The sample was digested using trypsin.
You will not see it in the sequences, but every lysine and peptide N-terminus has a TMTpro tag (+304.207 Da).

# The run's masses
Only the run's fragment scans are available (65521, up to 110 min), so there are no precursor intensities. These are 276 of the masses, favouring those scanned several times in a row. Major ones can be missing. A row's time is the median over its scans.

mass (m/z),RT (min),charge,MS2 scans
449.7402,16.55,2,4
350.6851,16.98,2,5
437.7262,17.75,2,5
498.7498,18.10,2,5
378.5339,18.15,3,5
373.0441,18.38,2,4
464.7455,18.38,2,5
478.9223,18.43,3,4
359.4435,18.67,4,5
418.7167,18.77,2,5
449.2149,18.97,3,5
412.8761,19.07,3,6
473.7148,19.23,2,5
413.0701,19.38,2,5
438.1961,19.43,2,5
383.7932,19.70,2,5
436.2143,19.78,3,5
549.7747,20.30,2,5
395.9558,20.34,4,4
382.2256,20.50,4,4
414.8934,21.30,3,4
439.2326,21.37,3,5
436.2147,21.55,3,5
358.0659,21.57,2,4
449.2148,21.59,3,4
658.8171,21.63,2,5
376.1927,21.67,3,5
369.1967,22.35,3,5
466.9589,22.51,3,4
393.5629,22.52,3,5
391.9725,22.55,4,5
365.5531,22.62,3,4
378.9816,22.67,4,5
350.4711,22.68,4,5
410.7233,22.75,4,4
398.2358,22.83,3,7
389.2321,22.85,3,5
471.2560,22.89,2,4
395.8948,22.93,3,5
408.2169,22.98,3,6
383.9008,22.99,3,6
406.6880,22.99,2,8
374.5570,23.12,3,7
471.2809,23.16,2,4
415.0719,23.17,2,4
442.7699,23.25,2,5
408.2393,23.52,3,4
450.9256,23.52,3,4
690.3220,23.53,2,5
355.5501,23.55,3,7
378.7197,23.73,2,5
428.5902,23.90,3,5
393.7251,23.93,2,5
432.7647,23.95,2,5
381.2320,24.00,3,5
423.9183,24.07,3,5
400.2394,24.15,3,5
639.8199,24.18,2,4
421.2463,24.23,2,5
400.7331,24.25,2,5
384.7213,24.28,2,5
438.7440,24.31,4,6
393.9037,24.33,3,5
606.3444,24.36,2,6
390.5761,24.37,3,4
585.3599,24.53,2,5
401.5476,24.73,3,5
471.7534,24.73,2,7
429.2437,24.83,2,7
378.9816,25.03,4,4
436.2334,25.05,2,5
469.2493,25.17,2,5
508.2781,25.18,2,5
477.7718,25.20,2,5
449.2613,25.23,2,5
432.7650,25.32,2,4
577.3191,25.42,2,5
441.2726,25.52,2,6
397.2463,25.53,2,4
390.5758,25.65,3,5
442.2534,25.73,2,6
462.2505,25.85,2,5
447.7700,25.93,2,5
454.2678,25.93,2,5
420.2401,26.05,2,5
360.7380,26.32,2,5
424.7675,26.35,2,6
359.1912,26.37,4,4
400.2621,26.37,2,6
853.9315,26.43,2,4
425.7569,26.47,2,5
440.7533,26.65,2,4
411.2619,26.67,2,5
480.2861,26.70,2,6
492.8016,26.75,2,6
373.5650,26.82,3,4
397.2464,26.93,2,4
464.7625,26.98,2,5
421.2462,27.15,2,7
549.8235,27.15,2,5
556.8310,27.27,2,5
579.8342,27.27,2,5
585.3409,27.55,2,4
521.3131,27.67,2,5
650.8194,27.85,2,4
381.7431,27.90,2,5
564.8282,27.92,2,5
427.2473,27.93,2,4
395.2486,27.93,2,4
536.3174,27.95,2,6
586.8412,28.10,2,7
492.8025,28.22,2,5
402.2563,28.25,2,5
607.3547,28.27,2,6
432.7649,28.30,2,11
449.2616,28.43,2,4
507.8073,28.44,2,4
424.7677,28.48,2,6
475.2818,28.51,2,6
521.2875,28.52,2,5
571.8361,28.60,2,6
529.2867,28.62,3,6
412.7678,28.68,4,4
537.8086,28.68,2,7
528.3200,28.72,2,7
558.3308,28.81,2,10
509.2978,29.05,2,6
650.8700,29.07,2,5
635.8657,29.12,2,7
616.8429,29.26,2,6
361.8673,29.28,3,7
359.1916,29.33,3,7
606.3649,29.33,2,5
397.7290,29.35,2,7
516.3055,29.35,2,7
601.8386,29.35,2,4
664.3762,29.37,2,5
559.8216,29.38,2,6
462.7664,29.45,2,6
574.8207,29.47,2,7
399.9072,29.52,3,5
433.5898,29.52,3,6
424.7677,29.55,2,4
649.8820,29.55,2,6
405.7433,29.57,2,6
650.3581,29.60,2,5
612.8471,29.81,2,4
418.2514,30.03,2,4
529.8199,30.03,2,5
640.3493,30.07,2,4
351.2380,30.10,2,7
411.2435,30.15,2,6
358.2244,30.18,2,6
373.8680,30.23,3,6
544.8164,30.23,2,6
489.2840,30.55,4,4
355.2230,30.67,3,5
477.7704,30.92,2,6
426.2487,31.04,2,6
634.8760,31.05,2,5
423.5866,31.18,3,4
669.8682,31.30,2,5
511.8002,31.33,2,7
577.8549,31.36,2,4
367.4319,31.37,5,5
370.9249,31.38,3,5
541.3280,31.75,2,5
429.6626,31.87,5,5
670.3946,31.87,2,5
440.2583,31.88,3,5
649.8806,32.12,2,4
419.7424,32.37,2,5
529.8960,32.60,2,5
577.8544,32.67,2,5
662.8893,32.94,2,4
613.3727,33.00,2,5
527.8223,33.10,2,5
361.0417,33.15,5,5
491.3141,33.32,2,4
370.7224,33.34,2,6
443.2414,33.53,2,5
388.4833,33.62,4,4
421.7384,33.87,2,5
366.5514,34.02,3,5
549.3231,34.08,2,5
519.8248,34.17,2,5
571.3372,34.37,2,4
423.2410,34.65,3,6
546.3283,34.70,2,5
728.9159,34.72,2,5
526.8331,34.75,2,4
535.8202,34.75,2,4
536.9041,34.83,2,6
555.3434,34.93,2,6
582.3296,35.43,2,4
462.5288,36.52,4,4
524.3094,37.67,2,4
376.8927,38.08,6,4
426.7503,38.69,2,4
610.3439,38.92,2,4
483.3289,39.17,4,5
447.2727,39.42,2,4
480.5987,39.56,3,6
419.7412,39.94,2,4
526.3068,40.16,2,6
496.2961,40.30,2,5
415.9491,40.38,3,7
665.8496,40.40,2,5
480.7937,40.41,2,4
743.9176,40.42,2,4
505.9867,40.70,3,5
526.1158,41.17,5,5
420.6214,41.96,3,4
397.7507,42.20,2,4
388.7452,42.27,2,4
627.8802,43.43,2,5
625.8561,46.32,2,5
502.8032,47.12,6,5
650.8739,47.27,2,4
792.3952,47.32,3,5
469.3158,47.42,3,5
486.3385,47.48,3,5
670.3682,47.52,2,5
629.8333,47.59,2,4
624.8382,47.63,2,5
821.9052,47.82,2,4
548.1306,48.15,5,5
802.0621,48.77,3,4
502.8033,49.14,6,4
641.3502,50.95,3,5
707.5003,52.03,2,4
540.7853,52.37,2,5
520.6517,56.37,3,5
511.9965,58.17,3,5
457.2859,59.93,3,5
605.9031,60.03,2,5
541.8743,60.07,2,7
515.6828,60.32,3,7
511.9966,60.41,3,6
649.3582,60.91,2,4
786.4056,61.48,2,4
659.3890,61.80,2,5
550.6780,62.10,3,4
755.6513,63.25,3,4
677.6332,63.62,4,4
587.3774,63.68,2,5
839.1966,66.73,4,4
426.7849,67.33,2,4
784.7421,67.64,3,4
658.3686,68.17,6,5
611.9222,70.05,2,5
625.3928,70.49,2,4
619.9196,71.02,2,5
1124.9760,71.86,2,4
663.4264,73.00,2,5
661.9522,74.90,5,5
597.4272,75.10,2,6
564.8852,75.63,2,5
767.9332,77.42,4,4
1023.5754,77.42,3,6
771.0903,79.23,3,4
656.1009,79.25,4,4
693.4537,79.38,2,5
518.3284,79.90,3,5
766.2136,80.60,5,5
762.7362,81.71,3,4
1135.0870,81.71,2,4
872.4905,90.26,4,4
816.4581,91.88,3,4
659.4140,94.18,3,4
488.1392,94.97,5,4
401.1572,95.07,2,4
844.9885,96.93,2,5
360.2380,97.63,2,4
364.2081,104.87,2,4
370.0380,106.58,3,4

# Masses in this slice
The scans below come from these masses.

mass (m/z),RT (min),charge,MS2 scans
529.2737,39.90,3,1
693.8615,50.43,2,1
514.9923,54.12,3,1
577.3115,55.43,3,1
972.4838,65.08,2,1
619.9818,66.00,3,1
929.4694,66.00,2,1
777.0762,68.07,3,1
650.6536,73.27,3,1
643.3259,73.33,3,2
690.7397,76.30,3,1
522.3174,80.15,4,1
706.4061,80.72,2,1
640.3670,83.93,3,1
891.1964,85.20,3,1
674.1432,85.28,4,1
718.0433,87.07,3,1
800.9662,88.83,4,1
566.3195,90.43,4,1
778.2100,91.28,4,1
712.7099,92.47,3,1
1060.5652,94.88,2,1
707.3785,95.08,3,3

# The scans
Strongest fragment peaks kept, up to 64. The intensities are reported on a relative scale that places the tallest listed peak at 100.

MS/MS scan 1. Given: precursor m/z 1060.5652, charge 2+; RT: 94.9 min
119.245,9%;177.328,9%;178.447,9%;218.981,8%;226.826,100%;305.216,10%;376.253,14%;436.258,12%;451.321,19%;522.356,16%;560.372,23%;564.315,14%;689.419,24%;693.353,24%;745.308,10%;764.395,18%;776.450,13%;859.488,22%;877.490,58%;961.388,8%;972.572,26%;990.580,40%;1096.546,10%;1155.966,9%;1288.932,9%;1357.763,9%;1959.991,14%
Fragment annotation:
y1 451.321
y2 522.356
b1 436.258
b2 564.315
b3 693.353
b4 764.395
b5 877.490
tag ion 305.216
Proposed sequence: MQEALMSLMQMAK (99%)

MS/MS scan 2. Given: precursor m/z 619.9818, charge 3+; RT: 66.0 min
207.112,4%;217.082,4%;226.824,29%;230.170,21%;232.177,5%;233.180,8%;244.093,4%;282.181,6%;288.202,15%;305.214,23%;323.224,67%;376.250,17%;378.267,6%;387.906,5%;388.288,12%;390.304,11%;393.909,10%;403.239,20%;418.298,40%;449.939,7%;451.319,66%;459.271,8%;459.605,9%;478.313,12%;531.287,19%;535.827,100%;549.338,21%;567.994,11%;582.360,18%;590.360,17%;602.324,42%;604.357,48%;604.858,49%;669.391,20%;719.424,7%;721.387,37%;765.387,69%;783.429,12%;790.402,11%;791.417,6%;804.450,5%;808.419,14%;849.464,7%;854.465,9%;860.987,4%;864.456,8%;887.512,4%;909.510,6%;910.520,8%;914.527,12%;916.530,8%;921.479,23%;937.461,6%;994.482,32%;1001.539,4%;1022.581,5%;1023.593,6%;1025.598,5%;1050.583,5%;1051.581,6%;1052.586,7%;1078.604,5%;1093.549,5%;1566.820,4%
Fragment annotation:
y2 288.202
y4 531.287
y5 602.324
y6 765.387
y7 864.456
y8 921.479
b1 418.298
b2 549.338
b4 721.387
b5 808.419
b6 937.461
b7 994.482
b8 1093.549
b5-18 790.402
a1 390.304
tag ion 305.214
Proposed sequence: IMGDSEGVYANELR (99%)

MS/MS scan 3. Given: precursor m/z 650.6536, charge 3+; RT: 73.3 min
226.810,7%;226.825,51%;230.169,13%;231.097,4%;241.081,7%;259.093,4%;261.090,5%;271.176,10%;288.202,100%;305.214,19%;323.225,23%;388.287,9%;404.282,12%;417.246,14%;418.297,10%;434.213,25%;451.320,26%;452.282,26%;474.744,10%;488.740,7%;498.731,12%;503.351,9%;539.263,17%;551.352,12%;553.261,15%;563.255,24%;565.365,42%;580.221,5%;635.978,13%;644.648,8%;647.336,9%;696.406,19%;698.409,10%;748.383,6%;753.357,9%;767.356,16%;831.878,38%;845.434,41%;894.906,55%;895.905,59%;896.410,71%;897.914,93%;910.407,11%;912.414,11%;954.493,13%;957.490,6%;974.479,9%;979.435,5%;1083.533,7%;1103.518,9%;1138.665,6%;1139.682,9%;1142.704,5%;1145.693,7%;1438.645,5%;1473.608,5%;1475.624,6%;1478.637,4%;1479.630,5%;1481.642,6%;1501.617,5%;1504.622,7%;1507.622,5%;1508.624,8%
Fragment annotation:
y2 288.202
y3 417.246
y5 647.336
y6 748.383
y7 845.434
y8(2+) 498.731
y9(2+) 563.255
b1 452.282
b2 565.365
b3 696.406
b5 954.493
y2-17 271.176
y8-17 979.435
y12-17 1481.642
parent-18(3+) 644.648
tag ion 305.214
Proposed sequence: FLMEEEPTTEEIR plus a sodium ion in place of a proton (+21.982 Da), site not determined (90%)

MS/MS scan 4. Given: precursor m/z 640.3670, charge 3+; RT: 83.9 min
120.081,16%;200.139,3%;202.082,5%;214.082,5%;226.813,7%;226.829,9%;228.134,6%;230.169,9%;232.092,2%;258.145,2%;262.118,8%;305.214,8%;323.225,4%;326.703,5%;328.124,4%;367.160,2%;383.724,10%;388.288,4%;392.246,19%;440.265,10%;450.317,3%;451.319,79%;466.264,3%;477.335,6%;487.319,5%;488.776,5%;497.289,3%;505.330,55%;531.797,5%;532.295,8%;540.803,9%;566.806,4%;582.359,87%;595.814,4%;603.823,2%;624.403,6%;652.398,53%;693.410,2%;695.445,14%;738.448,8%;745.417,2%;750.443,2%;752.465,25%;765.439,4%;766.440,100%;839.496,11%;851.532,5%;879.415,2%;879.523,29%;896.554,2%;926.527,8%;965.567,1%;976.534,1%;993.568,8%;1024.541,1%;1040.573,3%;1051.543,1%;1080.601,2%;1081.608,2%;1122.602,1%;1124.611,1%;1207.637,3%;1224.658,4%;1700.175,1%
Fragment annotation:
y1 451.319
y2 582.359
y3 695.445
y4 752.465
y5 839.496
y6 926.527
y7 1040.573
b1 392.246
b2 505.330
b3 652.398
b4 766.440
b5 879.523
b6 993.568
b7 1080.601
b9 1224.658
b2-18 487.319
b6-17 976.534
b9-17 1207.637
a2 477.335
a3 624.403
a4 738.448
a5 851.532
a6 965.567
internal-NL-28 200.139
internal-NS 202.082
internal-SSG-18 214.082
internal-NL 228.134
internal-SSG 232.092
internal-SGL 258.145
internal-FN 262.118
imm. F 120.081
tag ion 305.214
b7 13C 1081.608
Proposed sequence: SLFNLNSSGLMK (99%)

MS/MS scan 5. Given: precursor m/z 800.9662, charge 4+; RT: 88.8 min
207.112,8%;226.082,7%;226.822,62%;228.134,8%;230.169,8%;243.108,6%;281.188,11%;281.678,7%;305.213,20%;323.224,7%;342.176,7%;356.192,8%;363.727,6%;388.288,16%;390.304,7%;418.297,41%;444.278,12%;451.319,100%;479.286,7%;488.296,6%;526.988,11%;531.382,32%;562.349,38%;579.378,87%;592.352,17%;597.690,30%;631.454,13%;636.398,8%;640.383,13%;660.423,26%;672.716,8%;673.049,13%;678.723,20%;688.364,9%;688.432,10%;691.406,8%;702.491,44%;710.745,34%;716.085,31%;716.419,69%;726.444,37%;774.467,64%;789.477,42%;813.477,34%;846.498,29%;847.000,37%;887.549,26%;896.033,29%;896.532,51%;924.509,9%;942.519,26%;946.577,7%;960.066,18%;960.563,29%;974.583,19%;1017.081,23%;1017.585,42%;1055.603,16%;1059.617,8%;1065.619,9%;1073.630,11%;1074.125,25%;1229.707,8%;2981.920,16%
Fragment annotation:
y1 451.319
y2 579.378
y3 726.444
y3(2+) 363.727
y4 813.477
y5 942.519
y6 1055.603
b1 418.297
b2 531.382
b3 660.423
b4 774.467
b5 887.549
b6 974.583
b9(2+) 789.477
b10(2+) 846.498
b11(2+) 896.033
b12(2+) 960.066
b13(2+) 1017.081
b14(2+) 1073.630
y2-17 562.349
y2-17(2+) 281.678
y5-18 924.509
a1 390.304
internal-NL 228.134
internal-QN 243.108
internal-NVQ 342.176
internal-QNL 356.192
internal-SGNK 691.406
tag ion 305.213
b10(2+) 13C 847.000
b11(2+) 13C 896.532
b12(2+) 13C 960.563
b13(2+) 13C 1017.585
b14(2+) 13C 1074.125
Proposed sequence: ILENLSGNKNVQNLLESFQK (99%)

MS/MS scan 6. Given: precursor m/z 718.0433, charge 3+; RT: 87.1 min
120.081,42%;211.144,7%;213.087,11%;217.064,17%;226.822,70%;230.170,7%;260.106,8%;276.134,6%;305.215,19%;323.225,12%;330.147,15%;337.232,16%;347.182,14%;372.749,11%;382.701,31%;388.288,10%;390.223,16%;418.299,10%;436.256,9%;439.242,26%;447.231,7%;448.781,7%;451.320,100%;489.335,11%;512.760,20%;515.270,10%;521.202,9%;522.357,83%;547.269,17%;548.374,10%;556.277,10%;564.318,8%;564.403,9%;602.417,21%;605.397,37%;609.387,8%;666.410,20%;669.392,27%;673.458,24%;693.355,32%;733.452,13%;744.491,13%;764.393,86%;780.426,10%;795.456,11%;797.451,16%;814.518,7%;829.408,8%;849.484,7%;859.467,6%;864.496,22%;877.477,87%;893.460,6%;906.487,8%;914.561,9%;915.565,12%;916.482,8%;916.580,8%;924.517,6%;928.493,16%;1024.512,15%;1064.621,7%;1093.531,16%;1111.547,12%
Compared with scan 1, this peptide measures about 31.99 Da heavier. Recurring here: that scan's b1, b2, b3, b4, b5, y1 and y2.
Fragment annotation:
y1 451.320
y2 522.357
y3 669.392
y4 797.451
y5 928.493
b1 436.256
b2 564.318
b3 693.355
b4 764.393
b5 877.477
b6 1024.512
b7 1111.547
y3-64 605.397
y4-64 733.452
y4-17 780.426
y5-64 864.496
b5-18 859.467
b7-18 1093.531
a5 849.484
internal-MQ 260.106
tag ion 305.215
Proposed sequence: MQEALM(+15.99)SLMQM(+15.99)AK (99%)
Probable second peptide in the scan: IALAASTFFQEGSAK, 3+, precursor 717.08. Ions: b2 489.335, b3 602.417, y3 609.387, y4 666.410, b4 673.458, b5 744.491, y5 795.456

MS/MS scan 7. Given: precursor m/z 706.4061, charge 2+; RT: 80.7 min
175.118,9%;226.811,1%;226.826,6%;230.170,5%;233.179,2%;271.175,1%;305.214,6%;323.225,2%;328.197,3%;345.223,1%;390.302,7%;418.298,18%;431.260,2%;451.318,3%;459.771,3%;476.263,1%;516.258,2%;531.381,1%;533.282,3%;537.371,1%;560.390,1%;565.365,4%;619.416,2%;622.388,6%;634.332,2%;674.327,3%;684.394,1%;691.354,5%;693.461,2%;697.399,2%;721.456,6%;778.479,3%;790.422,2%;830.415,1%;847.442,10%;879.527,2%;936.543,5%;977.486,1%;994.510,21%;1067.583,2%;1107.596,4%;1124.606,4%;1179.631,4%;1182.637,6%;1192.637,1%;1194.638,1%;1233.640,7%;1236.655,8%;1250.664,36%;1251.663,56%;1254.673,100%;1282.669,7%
Fragment annotation:
y1 175.118
y3 345.223
y4 476.263
y5 533.282
y6 634.332
y7 691.354
y8 790.422
y9 847.442
y10 994.510
b1 418.298
b2 565.365
b3 622.388
b4 721.456
b5 778.479
b6 879.527
b7 936.543
b8 1067.583
b9 1124.606
y2-17 271.175
y3-17 328.197
y5-17 516.258
y7-17 674.327
y9-17 830.415
y10-17 977.486
a1 390.302
a2 537.371
a4 693.461
parent-18(2+) 697.399
tag ion 305.214
Proposed sequence: LFGVGTGMGLR (99%)

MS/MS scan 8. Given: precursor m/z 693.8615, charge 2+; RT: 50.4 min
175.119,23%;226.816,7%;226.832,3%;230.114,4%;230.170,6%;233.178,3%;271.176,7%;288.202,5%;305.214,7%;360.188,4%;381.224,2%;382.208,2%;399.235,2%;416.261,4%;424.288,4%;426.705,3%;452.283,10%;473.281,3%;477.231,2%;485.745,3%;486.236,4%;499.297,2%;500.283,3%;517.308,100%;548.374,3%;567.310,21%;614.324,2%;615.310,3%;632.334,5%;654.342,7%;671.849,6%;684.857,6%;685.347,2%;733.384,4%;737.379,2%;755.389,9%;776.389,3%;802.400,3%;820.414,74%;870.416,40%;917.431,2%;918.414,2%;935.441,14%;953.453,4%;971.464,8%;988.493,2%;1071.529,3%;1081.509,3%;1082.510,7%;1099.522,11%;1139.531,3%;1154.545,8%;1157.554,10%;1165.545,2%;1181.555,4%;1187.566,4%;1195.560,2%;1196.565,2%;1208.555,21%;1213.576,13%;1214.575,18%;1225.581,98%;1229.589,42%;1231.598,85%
Fragment annotation:
y1 175.119
y2 288.202
y3 416.261
y4 517.308
y5 632.334
y6 733.384
y7 820.414
y8 935.441
b1 452.283
b2 567.310
b3 654.342
b4 755.389
b5 870.416
b6 971.464
b7 1099.522
y2-17 271.176
y3-17 399.235
y4-18 499.297
y4-17 500.283
y5-18 614.324
y5-17 615.310
y7-18 802.400
y8-18 917.431
y8-17 918.414
b4-18 737.379
b6-18 953.453
b7-18 1081.509
a1 424.288
a7 1071.529
parent-18(2+) 684.857
parent-17(2+) 685.347
internal-TQ 230.114
tag ion 305.214
Proposed sequence: FDSTDTQLR (99%)

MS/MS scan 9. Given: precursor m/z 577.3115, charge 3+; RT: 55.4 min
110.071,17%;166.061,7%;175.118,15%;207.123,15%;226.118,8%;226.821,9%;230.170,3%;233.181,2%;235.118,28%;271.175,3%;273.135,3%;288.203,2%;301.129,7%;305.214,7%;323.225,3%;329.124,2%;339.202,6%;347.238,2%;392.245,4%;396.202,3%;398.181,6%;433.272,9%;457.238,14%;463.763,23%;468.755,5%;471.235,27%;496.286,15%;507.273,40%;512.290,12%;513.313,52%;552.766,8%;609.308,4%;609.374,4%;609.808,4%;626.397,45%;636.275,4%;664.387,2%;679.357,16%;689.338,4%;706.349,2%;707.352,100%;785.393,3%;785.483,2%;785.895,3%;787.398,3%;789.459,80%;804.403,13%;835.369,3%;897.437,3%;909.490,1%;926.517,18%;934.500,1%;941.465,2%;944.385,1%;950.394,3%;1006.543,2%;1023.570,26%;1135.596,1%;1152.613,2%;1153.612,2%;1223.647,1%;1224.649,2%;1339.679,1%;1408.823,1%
Fragment annotation:
y1 175.118
y2 288.203
y4 513.313
y5 626.397
y6 789.459
y7 926.517
y7(2+) 463.763
y8 1023.570
y8(2+) 512.290
y9 1152.613
y10 1223.647
b1 392.245
b2 507.273
b4 707.352
b5 804.403
b6 941.465
b6(2+) 471.235
b7(2+) 552.766
b8(2+) 609.308
y2-17 271.175
y4-17 496.286
y5-17 609.374
y7-17 909.490
y8-17 1006.543
y9-17 1135.596
b4-18 689.338
a4 679.357
internal-PH-28 207.123
internal-PQ 226.118
internal-PH 235.118
internal-HY-28 273.135
internal-HY 301.129
internal-LPQ 339.202
internal-PHY 398.181
imm. H 110.071
tag ion 305.214
b8(2+) 13C 609.808
y9 13C 1153.612
y10 13C 1224.649
Proposed sequence: SDAEPHYLPQLR (99%)

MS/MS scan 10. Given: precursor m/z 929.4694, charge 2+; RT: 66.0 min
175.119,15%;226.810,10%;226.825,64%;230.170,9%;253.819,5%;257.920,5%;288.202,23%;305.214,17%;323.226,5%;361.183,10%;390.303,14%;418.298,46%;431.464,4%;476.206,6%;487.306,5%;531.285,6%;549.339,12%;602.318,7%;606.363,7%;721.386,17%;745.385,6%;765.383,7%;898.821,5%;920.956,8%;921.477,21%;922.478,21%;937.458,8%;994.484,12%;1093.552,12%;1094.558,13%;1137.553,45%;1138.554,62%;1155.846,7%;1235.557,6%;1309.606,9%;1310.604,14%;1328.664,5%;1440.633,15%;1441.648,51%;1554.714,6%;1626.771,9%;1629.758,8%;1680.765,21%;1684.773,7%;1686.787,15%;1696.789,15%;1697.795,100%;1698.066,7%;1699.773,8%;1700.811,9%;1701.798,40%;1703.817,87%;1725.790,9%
The same neutral mass as scan 2, at another charge and at about the same time. Recurring here: that scan's b6, b7, b8, y2, y4, y5, y6 and y8.
Fragment annotation:
y1 175.119
y2 288.202
y4 531.285
y5 602.318
y6 765.383
y8 921.477
y10 1137.553
y12 1309.606
y13 1440.633
b1 418.298
b2 549.339
b3 606.363
b4 721.386
b6 937.458
b7 994.484
b8 1093.552
y11-17 1235.557
a1 390.303
parent-17(2+) 920.956
tag ion 305.214
y8 13C 922.478
b8 13C 1094.558
y10 13C 1138.554
y12 13C 1310.604
Proposed sequence: IMGDSEGVYANELR (99%)

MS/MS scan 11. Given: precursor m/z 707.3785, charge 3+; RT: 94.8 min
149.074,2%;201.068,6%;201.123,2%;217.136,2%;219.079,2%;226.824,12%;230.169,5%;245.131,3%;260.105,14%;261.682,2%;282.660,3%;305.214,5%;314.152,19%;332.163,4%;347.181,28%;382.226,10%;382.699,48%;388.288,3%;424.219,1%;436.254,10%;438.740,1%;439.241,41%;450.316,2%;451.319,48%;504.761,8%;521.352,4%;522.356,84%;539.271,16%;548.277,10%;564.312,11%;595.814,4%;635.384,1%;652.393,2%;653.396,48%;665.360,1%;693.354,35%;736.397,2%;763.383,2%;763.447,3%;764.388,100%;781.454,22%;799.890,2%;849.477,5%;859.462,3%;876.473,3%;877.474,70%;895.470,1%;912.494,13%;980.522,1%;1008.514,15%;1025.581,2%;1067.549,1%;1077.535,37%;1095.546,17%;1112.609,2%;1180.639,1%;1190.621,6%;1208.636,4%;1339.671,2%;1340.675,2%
The same neutral mass as scan 1, at another charge and at about the same time. Recurring here: that scan's b1, b2, b3, b4, b5, y1 and y2.
Fragment annotation:
y1 451.319
y2 522.356
y2(2+) 261.682
y3 653.396
y4 781.454
y5 912.494
y6 1025.581
y7 1112.609
b1 436.254
b2 564.312
b3 693.354
b4 764.388
b5 877.474
b6 1008.514
b7 1095.546
b8 1208.636
b9 1339.671
y3-18 635.384
y4-18 763.447
y5-17 895.470
b5-18 859.462
b7-18 1077.535
b8-18 1190.621
a3 665.360
a4 736.397
a5 849.477
a6 980.522
a7 1067.549
a8 1180.639
internal-MS-18 201.068
internal-SL 201.123
internal-LM-28 217.136
internal-MS 219.079
internal-LM 245.131
internal-MQ 260.105
internal-LMS-18 314.152
internal-LMS 332.163
tag ion 305.214
b9 13C 1340.675
Proposed sequence: MQEALMSLMQMAK (99%)

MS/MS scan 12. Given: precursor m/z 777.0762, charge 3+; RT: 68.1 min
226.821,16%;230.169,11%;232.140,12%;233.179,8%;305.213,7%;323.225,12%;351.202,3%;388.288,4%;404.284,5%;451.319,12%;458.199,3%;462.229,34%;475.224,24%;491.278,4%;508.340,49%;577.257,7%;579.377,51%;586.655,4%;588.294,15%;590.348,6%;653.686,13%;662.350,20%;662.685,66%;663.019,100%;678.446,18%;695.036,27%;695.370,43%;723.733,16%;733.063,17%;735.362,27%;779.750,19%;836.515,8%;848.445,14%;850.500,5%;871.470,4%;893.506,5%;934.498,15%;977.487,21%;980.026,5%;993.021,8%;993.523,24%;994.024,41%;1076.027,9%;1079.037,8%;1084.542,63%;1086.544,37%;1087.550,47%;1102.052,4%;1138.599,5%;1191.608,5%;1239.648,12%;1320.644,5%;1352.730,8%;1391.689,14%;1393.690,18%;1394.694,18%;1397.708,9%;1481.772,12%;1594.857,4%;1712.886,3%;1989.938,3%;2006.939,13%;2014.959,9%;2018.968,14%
Fragment annotation:
y2 232.140
y4 462.229
y5 577.257
y7 1138.599
y8 1239.648
y9 1352.730
y10 1481.772
y11 1594.857
y12(2+) 871.470
b3 588.294
b4 735.362
b5 848.445
b6 977.487
b8 1191.608
b11(2+) 934.498
tag ion 305.213
Proposed sequence: N(-17.03)GEFIEITEKDTEGR (70%); or anything else (30%)

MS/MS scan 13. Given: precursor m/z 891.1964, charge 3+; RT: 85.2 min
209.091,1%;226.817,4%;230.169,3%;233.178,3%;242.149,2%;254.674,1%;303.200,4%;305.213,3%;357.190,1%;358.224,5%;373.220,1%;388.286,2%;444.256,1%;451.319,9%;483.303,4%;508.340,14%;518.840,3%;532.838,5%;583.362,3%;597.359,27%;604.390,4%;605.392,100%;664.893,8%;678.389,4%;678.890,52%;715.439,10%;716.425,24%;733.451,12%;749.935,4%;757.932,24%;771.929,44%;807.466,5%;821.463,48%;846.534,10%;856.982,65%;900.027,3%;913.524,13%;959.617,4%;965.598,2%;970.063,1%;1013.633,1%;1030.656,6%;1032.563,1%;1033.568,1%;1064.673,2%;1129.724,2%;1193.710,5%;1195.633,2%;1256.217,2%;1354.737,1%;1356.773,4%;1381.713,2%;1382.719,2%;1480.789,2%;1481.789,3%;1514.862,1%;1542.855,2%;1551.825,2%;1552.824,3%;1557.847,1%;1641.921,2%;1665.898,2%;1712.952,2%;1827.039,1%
Fragment annotation:
y1 451.319
y2 508.340
y2(2+) 254.674
y3 605.392
y3(2+) 303.200
y4 733.451
y5 846.534
y6 959.617
y7 1030.656
y8 1129.724
b4 965.598
b4(2+) 483.303
b5 1064.673
b5(2+) 532.838
b6 1193.710
b6(2+) 597.359
b7 1356.773
b7(2+) 678.890
b8 1542.855
b8(2+) 771.929
b9 1641.921
b9(2+) 821.463
b10 1712.952
b10(2+) 856.982
b11(2+) 913.524
b12(2+) 970.063
y4-18 715.439
y4-17 716.425
y7-17 1013.633
a8 1514.862
internal-IQ 242.149
internal-WVA 357.190
tag ion 305.213
Proposed sequence: GKGNVEYWVALIQPGK (99%)

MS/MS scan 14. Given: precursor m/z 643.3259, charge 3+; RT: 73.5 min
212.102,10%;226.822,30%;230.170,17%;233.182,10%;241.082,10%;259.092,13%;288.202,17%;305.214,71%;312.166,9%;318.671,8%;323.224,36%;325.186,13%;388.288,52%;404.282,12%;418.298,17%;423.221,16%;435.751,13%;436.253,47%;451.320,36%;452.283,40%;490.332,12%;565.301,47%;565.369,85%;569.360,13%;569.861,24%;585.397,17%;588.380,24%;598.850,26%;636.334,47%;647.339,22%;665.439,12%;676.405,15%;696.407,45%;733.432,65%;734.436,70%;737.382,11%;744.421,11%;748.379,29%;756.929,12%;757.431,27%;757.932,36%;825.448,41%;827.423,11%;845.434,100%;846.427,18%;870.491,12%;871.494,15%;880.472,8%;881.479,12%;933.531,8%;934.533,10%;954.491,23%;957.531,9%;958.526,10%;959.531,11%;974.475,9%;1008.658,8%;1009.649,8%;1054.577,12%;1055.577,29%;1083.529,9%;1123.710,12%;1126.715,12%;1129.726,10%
Compared with scan 3, this peptide measures about 21.98 Da lighter. Shared peaks include that scan's b1, b2, b3, b5, y2, y5, y6 and y7.
Fragment annotation:
y2 288.202
y5 647.339
y6 748.379
y7 845.434
y7(2+) 423.221
y8 974.475
b1 452.283
b2 565.369
b3 696.407
b4 825.448
b5 954.491
b6 1083.529
y7-18 827.423
tag ion 305.214
Proposed sequence: FLMEEEPTTEEIR (99%)

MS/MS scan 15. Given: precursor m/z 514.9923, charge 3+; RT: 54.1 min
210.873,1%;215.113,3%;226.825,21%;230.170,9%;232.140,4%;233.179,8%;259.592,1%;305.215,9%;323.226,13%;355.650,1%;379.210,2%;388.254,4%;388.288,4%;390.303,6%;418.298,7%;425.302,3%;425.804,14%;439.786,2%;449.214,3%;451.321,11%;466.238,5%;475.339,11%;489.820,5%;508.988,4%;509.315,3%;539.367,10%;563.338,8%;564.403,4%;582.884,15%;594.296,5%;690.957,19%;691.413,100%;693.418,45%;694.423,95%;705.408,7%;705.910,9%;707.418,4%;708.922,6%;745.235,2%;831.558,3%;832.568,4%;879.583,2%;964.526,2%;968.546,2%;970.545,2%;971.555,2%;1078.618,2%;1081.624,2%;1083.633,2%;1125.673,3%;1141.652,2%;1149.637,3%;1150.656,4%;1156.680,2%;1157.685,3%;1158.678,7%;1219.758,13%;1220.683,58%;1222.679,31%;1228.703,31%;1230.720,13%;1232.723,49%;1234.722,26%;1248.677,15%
Fragment annotation:
y2 232.140
y3 379.210
y4 466.238
y5 594.296
y7 1125.673
y7(2+) 563.338
b1 418.298
b2(2+) 425.804
b3(2+) 475.339
b4(2+) 539.367
b5(2+) 582.884
y2-17 215.113
y4-17 449.214
a1 390.303
parent-18(3+) 508.988
parent-17(3+) 509.315
tag ion 305.215
Proposed sequence: IKVQSFGR (90%)

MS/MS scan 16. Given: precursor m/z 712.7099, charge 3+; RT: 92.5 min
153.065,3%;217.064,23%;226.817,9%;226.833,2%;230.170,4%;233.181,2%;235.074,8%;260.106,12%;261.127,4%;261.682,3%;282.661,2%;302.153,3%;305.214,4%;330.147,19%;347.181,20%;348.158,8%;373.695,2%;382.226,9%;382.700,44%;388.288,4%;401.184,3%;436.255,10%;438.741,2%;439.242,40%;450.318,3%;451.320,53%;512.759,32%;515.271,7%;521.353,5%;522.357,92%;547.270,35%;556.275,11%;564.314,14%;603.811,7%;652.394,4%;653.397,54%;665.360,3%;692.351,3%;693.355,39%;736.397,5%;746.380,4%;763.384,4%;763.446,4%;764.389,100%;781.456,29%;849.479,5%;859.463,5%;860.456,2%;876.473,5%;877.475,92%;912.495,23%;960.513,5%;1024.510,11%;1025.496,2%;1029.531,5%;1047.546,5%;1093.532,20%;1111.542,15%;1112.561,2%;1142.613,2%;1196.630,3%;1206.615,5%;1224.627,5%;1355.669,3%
Against scan 6, this peptide measures about 16.00 Da lighter. Shared peaks include scan 6's b2, b3, b4, b5, b6, b7, y1 and y2. Shifted by that mass: that scan's y3 to 653.397, y4 to 781.456, y5 to 912.495.
Fragment annotation:
y1 451.320
y2 522.357
y2(2+) 261.682
y3 653.397
y4 781.456
y5 912.495
b1 436.255
b2 564.314
b3 693.355
b4 764.389
b5 877.475
b6 1024.510
b7 1111.542
b8 1224.627
b9 1355.669
y4-18 763.446
b4-18 746.380
b5-18 859.463
b5-17 860.456
b6-64 960.513
b7-64 1047.546
b7-18 1093.532
b8-18 1206.615
a3 665.360
a4 736.397
a5 849.479
a8 1196.630
internal-M(+15.99)S-18 217.064
internal-M(+15.99)S 235.074
internal-MQ 260.106
internal-LM(+15.99) 261.127
internal-LM(+15.99)S-18 330.147
internal-LM(+15.99)S 348.158
tag ion 305.214
Proposed sequence: MQEALM(+15.99)SLMQMAK (99%)

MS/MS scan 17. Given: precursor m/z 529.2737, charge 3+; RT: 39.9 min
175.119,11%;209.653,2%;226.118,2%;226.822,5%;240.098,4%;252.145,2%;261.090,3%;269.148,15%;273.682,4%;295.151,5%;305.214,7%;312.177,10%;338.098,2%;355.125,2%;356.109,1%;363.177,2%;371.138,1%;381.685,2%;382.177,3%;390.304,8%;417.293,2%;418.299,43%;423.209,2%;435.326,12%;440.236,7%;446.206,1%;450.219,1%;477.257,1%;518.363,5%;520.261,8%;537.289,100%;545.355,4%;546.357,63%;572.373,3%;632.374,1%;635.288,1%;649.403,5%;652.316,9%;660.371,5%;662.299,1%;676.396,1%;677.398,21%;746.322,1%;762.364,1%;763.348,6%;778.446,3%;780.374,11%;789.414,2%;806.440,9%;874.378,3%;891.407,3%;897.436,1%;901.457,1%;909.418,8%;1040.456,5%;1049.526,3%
Fragment annotation:
y1 175.119
y2 312.177
y3 440.236
y4 537.289
y4(2+) 269.148
y5 652.316
y6 780.374
y7 909.418
y8 1040.456
b1 418.299
b2 546.357
b3 677.398
b4 806.440
b6 1049.526
y2-17 295.151
y3-17 423.209
y4-17 520.261
y5-17 635.288
y6-18 762.364
y6-17 763.348
y6-18(2+) 381.685
y6-17(2+) 382.177
y7-18 891.407
y7-18(2+) 446.206
b3-17 660.371
b4-17 789.414
a1 390.304
a2 518.363
a3 649.403
a4 778.446
internal-PQ 226.118
internal-ME 261.090
internal-PQH 363.177
tag ion 305.214
Proposed sequence: LQMEQDPQHR (99%)

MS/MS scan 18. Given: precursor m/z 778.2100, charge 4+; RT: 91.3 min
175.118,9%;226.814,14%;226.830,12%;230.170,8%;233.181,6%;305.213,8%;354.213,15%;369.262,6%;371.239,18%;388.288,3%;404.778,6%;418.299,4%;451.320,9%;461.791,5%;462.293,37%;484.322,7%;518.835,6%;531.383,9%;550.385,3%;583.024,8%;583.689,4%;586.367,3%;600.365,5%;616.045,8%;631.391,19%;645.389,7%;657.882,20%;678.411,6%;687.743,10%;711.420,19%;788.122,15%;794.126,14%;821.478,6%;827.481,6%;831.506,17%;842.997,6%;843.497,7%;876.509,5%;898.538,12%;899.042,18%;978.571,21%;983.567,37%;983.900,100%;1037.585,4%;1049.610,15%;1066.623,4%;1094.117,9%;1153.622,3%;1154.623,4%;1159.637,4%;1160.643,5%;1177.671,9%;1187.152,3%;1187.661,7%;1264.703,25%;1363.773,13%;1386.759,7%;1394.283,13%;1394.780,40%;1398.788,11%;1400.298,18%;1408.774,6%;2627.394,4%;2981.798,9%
Fragment annotation:
y1 175.118
y3 371.239
y4 484.322
y5 631.391
y7 831.506
y8 978.571
y9 1049.610
y10 1177.671
y11 1264.703
y12 1363.773
y13(2+) 898.538
y15(2+) 1037.585
y16(2+) 1094.117
y18(2+) 1187.152
b1(2+) 369.262
b2(2+) 404.778
b3(2+) 462.293
b4(2+) 518.835
b5(2+) 600.365
b6(2+) 657.882
b7(3+) 583.024
b8(3+) 616.045
b10(3+) 687.743
b11(2+) 1066.623
b11(3+) 711.420
b13(3+) 794.126
y3-17 354.213
y10-17 1160.643
tag ion 305.213
y13(2+) 13C 899.042
y18(2+) 13C 1187.661
Proposed sequence: KADLYDKVSQAFTVFLPVR (99%)

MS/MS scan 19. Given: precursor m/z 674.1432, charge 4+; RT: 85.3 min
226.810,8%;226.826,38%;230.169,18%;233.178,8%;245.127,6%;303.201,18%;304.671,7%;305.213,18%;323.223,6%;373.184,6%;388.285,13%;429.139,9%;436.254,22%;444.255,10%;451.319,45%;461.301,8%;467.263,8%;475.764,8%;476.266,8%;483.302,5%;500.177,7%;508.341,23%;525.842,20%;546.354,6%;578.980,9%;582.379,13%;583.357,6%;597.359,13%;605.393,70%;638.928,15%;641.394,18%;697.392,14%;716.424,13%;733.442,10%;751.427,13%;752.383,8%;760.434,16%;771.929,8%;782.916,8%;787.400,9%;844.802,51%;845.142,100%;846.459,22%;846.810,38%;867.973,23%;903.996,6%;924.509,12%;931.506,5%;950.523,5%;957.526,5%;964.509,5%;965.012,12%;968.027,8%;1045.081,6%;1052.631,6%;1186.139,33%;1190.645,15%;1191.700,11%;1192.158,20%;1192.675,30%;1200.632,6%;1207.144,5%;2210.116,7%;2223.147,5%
Fragment annotation: no assignments
Proposed sequence: not identified

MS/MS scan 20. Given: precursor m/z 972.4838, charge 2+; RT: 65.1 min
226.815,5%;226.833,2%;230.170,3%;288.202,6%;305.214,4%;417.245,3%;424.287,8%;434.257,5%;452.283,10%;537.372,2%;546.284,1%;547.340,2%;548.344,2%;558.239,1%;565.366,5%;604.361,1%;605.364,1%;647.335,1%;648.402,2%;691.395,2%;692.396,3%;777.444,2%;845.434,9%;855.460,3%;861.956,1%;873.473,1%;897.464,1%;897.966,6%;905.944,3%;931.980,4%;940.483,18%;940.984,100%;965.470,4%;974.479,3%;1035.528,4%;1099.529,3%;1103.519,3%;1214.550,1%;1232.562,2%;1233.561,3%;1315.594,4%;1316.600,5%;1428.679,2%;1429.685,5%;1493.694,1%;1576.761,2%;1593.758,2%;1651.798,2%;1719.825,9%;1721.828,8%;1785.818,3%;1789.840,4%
Relative to scan 14, the neutral mass is about 16.00 Da heavier. Shared peaks include that scan's b1, b2, y2, y5, y7 and y8. Shifted by that mass: that scan's b6 to 1099.529.
Fragment annotation:
y2 288.202
y3 417.245
y4 546.284
y5 647.335
y7 845.434
y8 974.479
y9 1103.519
y10 1232.562
b1 452.283
b2 565.366
b6 1099.529
y10-18 1214.550
y11-64 1315.594
y12-64 1428.679
b3-64 648.402
b4-64 777.444
b6-64 1035.528
a1 424.287
a2 537.372
parent-64(2+) 940.483
tag ion 305.214
y11-64 13C 1316.600
Proposed sequence: FLM(+15.99)EEEPTTEEIR (99%)

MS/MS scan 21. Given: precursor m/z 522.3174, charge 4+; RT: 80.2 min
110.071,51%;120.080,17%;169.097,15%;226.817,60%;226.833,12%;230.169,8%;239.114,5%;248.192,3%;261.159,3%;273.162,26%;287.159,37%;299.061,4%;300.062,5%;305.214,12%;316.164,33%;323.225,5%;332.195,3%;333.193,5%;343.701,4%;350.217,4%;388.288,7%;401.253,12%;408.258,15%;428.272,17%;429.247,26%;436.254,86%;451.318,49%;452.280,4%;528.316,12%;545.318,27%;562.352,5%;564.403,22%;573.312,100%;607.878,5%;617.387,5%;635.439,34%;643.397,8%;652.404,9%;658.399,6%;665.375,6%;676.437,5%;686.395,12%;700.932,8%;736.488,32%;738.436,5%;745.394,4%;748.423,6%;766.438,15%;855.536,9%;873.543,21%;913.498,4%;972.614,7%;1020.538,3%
Fragment annotation:
y1 451.318
y2 564.403
y3 635.439
y4 736.488
y5 873.543
y6 972.614
y9(2+) 652.404
y10(2+) 700.932
b1 436.254
b2 573.312
b2(2+) 287.159
b3 686.395
b3(2+) 343.701
y5-18 855.536
y5-18(2+) 428.272
y8-18(2+) 607.878
y9-18(2+) 643.397
a1 408.258
a2 545.318
a3 658.399
internal-PA 169.097
internal-HT 239.114
internal-FL 261.159
internal-PAF 316.164
internal-AFL 332.195
internal-LVH 350.217
internal-IPAF 429.247
internal-PAFLV 528.316
internal-PAFLVH 665.375
imm. H 110.071
imm. F 120.080
tag ion 305.214
Proposed sequence: MHIPAFLVHTALK (99%)

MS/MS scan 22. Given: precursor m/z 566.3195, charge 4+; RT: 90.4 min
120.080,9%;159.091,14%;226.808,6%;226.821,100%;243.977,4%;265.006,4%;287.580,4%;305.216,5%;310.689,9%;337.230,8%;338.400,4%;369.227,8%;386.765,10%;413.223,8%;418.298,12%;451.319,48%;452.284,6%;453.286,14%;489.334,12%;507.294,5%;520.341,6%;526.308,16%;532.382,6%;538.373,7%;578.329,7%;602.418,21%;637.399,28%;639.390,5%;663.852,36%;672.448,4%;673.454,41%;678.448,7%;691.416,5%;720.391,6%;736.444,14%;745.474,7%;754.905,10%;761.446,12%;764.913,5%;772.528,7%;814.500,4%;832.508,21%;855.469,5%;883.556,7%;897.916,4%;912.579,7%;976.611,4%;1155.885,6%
Fragment annotation: no assignments
Proposed sequence: unknown

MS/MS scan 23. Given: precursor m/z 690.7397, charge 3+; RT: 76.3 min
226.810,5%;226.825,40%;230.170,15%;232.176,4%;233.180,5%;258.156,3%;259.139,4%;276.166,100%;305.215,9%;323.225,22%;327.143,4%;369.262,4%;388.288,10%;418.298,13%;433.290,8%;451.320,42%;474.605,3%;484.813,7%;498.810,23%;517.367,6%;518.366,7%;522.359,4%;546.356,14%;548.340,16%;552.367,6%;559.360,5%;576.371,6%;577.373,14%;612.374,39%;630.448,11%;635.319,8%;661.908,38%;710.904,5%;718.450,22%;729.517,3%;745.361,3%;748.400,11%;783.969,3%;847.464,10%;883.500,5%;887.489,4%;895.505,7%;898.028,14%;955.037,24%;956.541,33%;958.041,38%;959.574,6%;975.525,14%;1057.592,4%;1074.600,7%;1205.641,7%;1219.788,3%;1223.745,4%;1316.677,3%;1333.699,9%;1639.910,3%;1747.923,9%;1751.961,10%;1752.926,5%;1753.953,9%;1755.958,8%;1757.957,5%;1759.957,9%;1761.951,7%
Fragment annotation:
y2 276.166
y5 635.319
y6 748.400
y7 847.464
y8 975.525
y9 1074.600
y10 1205.641
y11 1333.699
b1(2+) 369.262
b2(2+) 433.290
b3(2+) 498.810
b4(2+) 548.340
b5 1223.745
b5(2+) 612.374
b6(2+) 661.908
b7(2+) 718.450
b8(2+) 783.969
b10(2+) 898.028
y2-18 258.156
y2-17 259.139
y11-17 1316.677
tag ion 305.215
Proposed sequence: KQMVQVIMLDTR (99%)

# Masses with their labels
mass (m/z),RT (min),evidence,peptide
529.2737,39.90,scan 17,LQMEQDPQHR
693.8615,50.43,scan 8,FDSTDTQLR
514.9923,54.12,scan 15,IKVQSFGR
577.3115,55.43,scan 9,SDAEPHYLPQLR
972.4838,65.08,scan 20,FLM(+15.99)EEEPTTEEIR
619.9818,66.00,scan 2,IMGDSEGVYANELR
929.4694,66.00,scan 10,IMGDSEGVYANELR
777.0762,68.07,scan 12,N(-17.03)GEFIEITEKDTEGR (uncertain)
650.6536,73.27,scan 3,FLMEEEPTTEEIR with a sodium ion in place of a proton (+21.982 Da); the site is not settled
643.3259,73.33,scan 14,FLMEEEPTTEEIR
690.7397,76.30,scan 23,KQMVQVIMLDTR
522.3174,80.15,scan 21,MHIPAFLVHTALK
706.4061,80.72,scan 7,LFGVGTGMGLR
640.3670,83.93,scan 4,SLFNLNSSGLMK
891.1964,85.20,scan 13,GKGNVEYWVALIQPGK
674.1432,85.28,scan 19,no label
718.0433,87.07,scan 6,MQEALM(+15.99)SLMQM(+15.99)AK
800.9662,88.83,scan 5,ILENLSGNKNVQNLLESFQK
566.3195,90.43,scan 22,no label
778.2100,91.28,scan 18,KADLYDKVSQAFTVFLPVR
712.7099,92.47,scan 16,MQEALM(+15.99)SLMQMAK
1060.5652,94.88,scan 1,MQEALMSLMQMAK
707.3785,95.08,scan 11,MQEALMSLMQMAK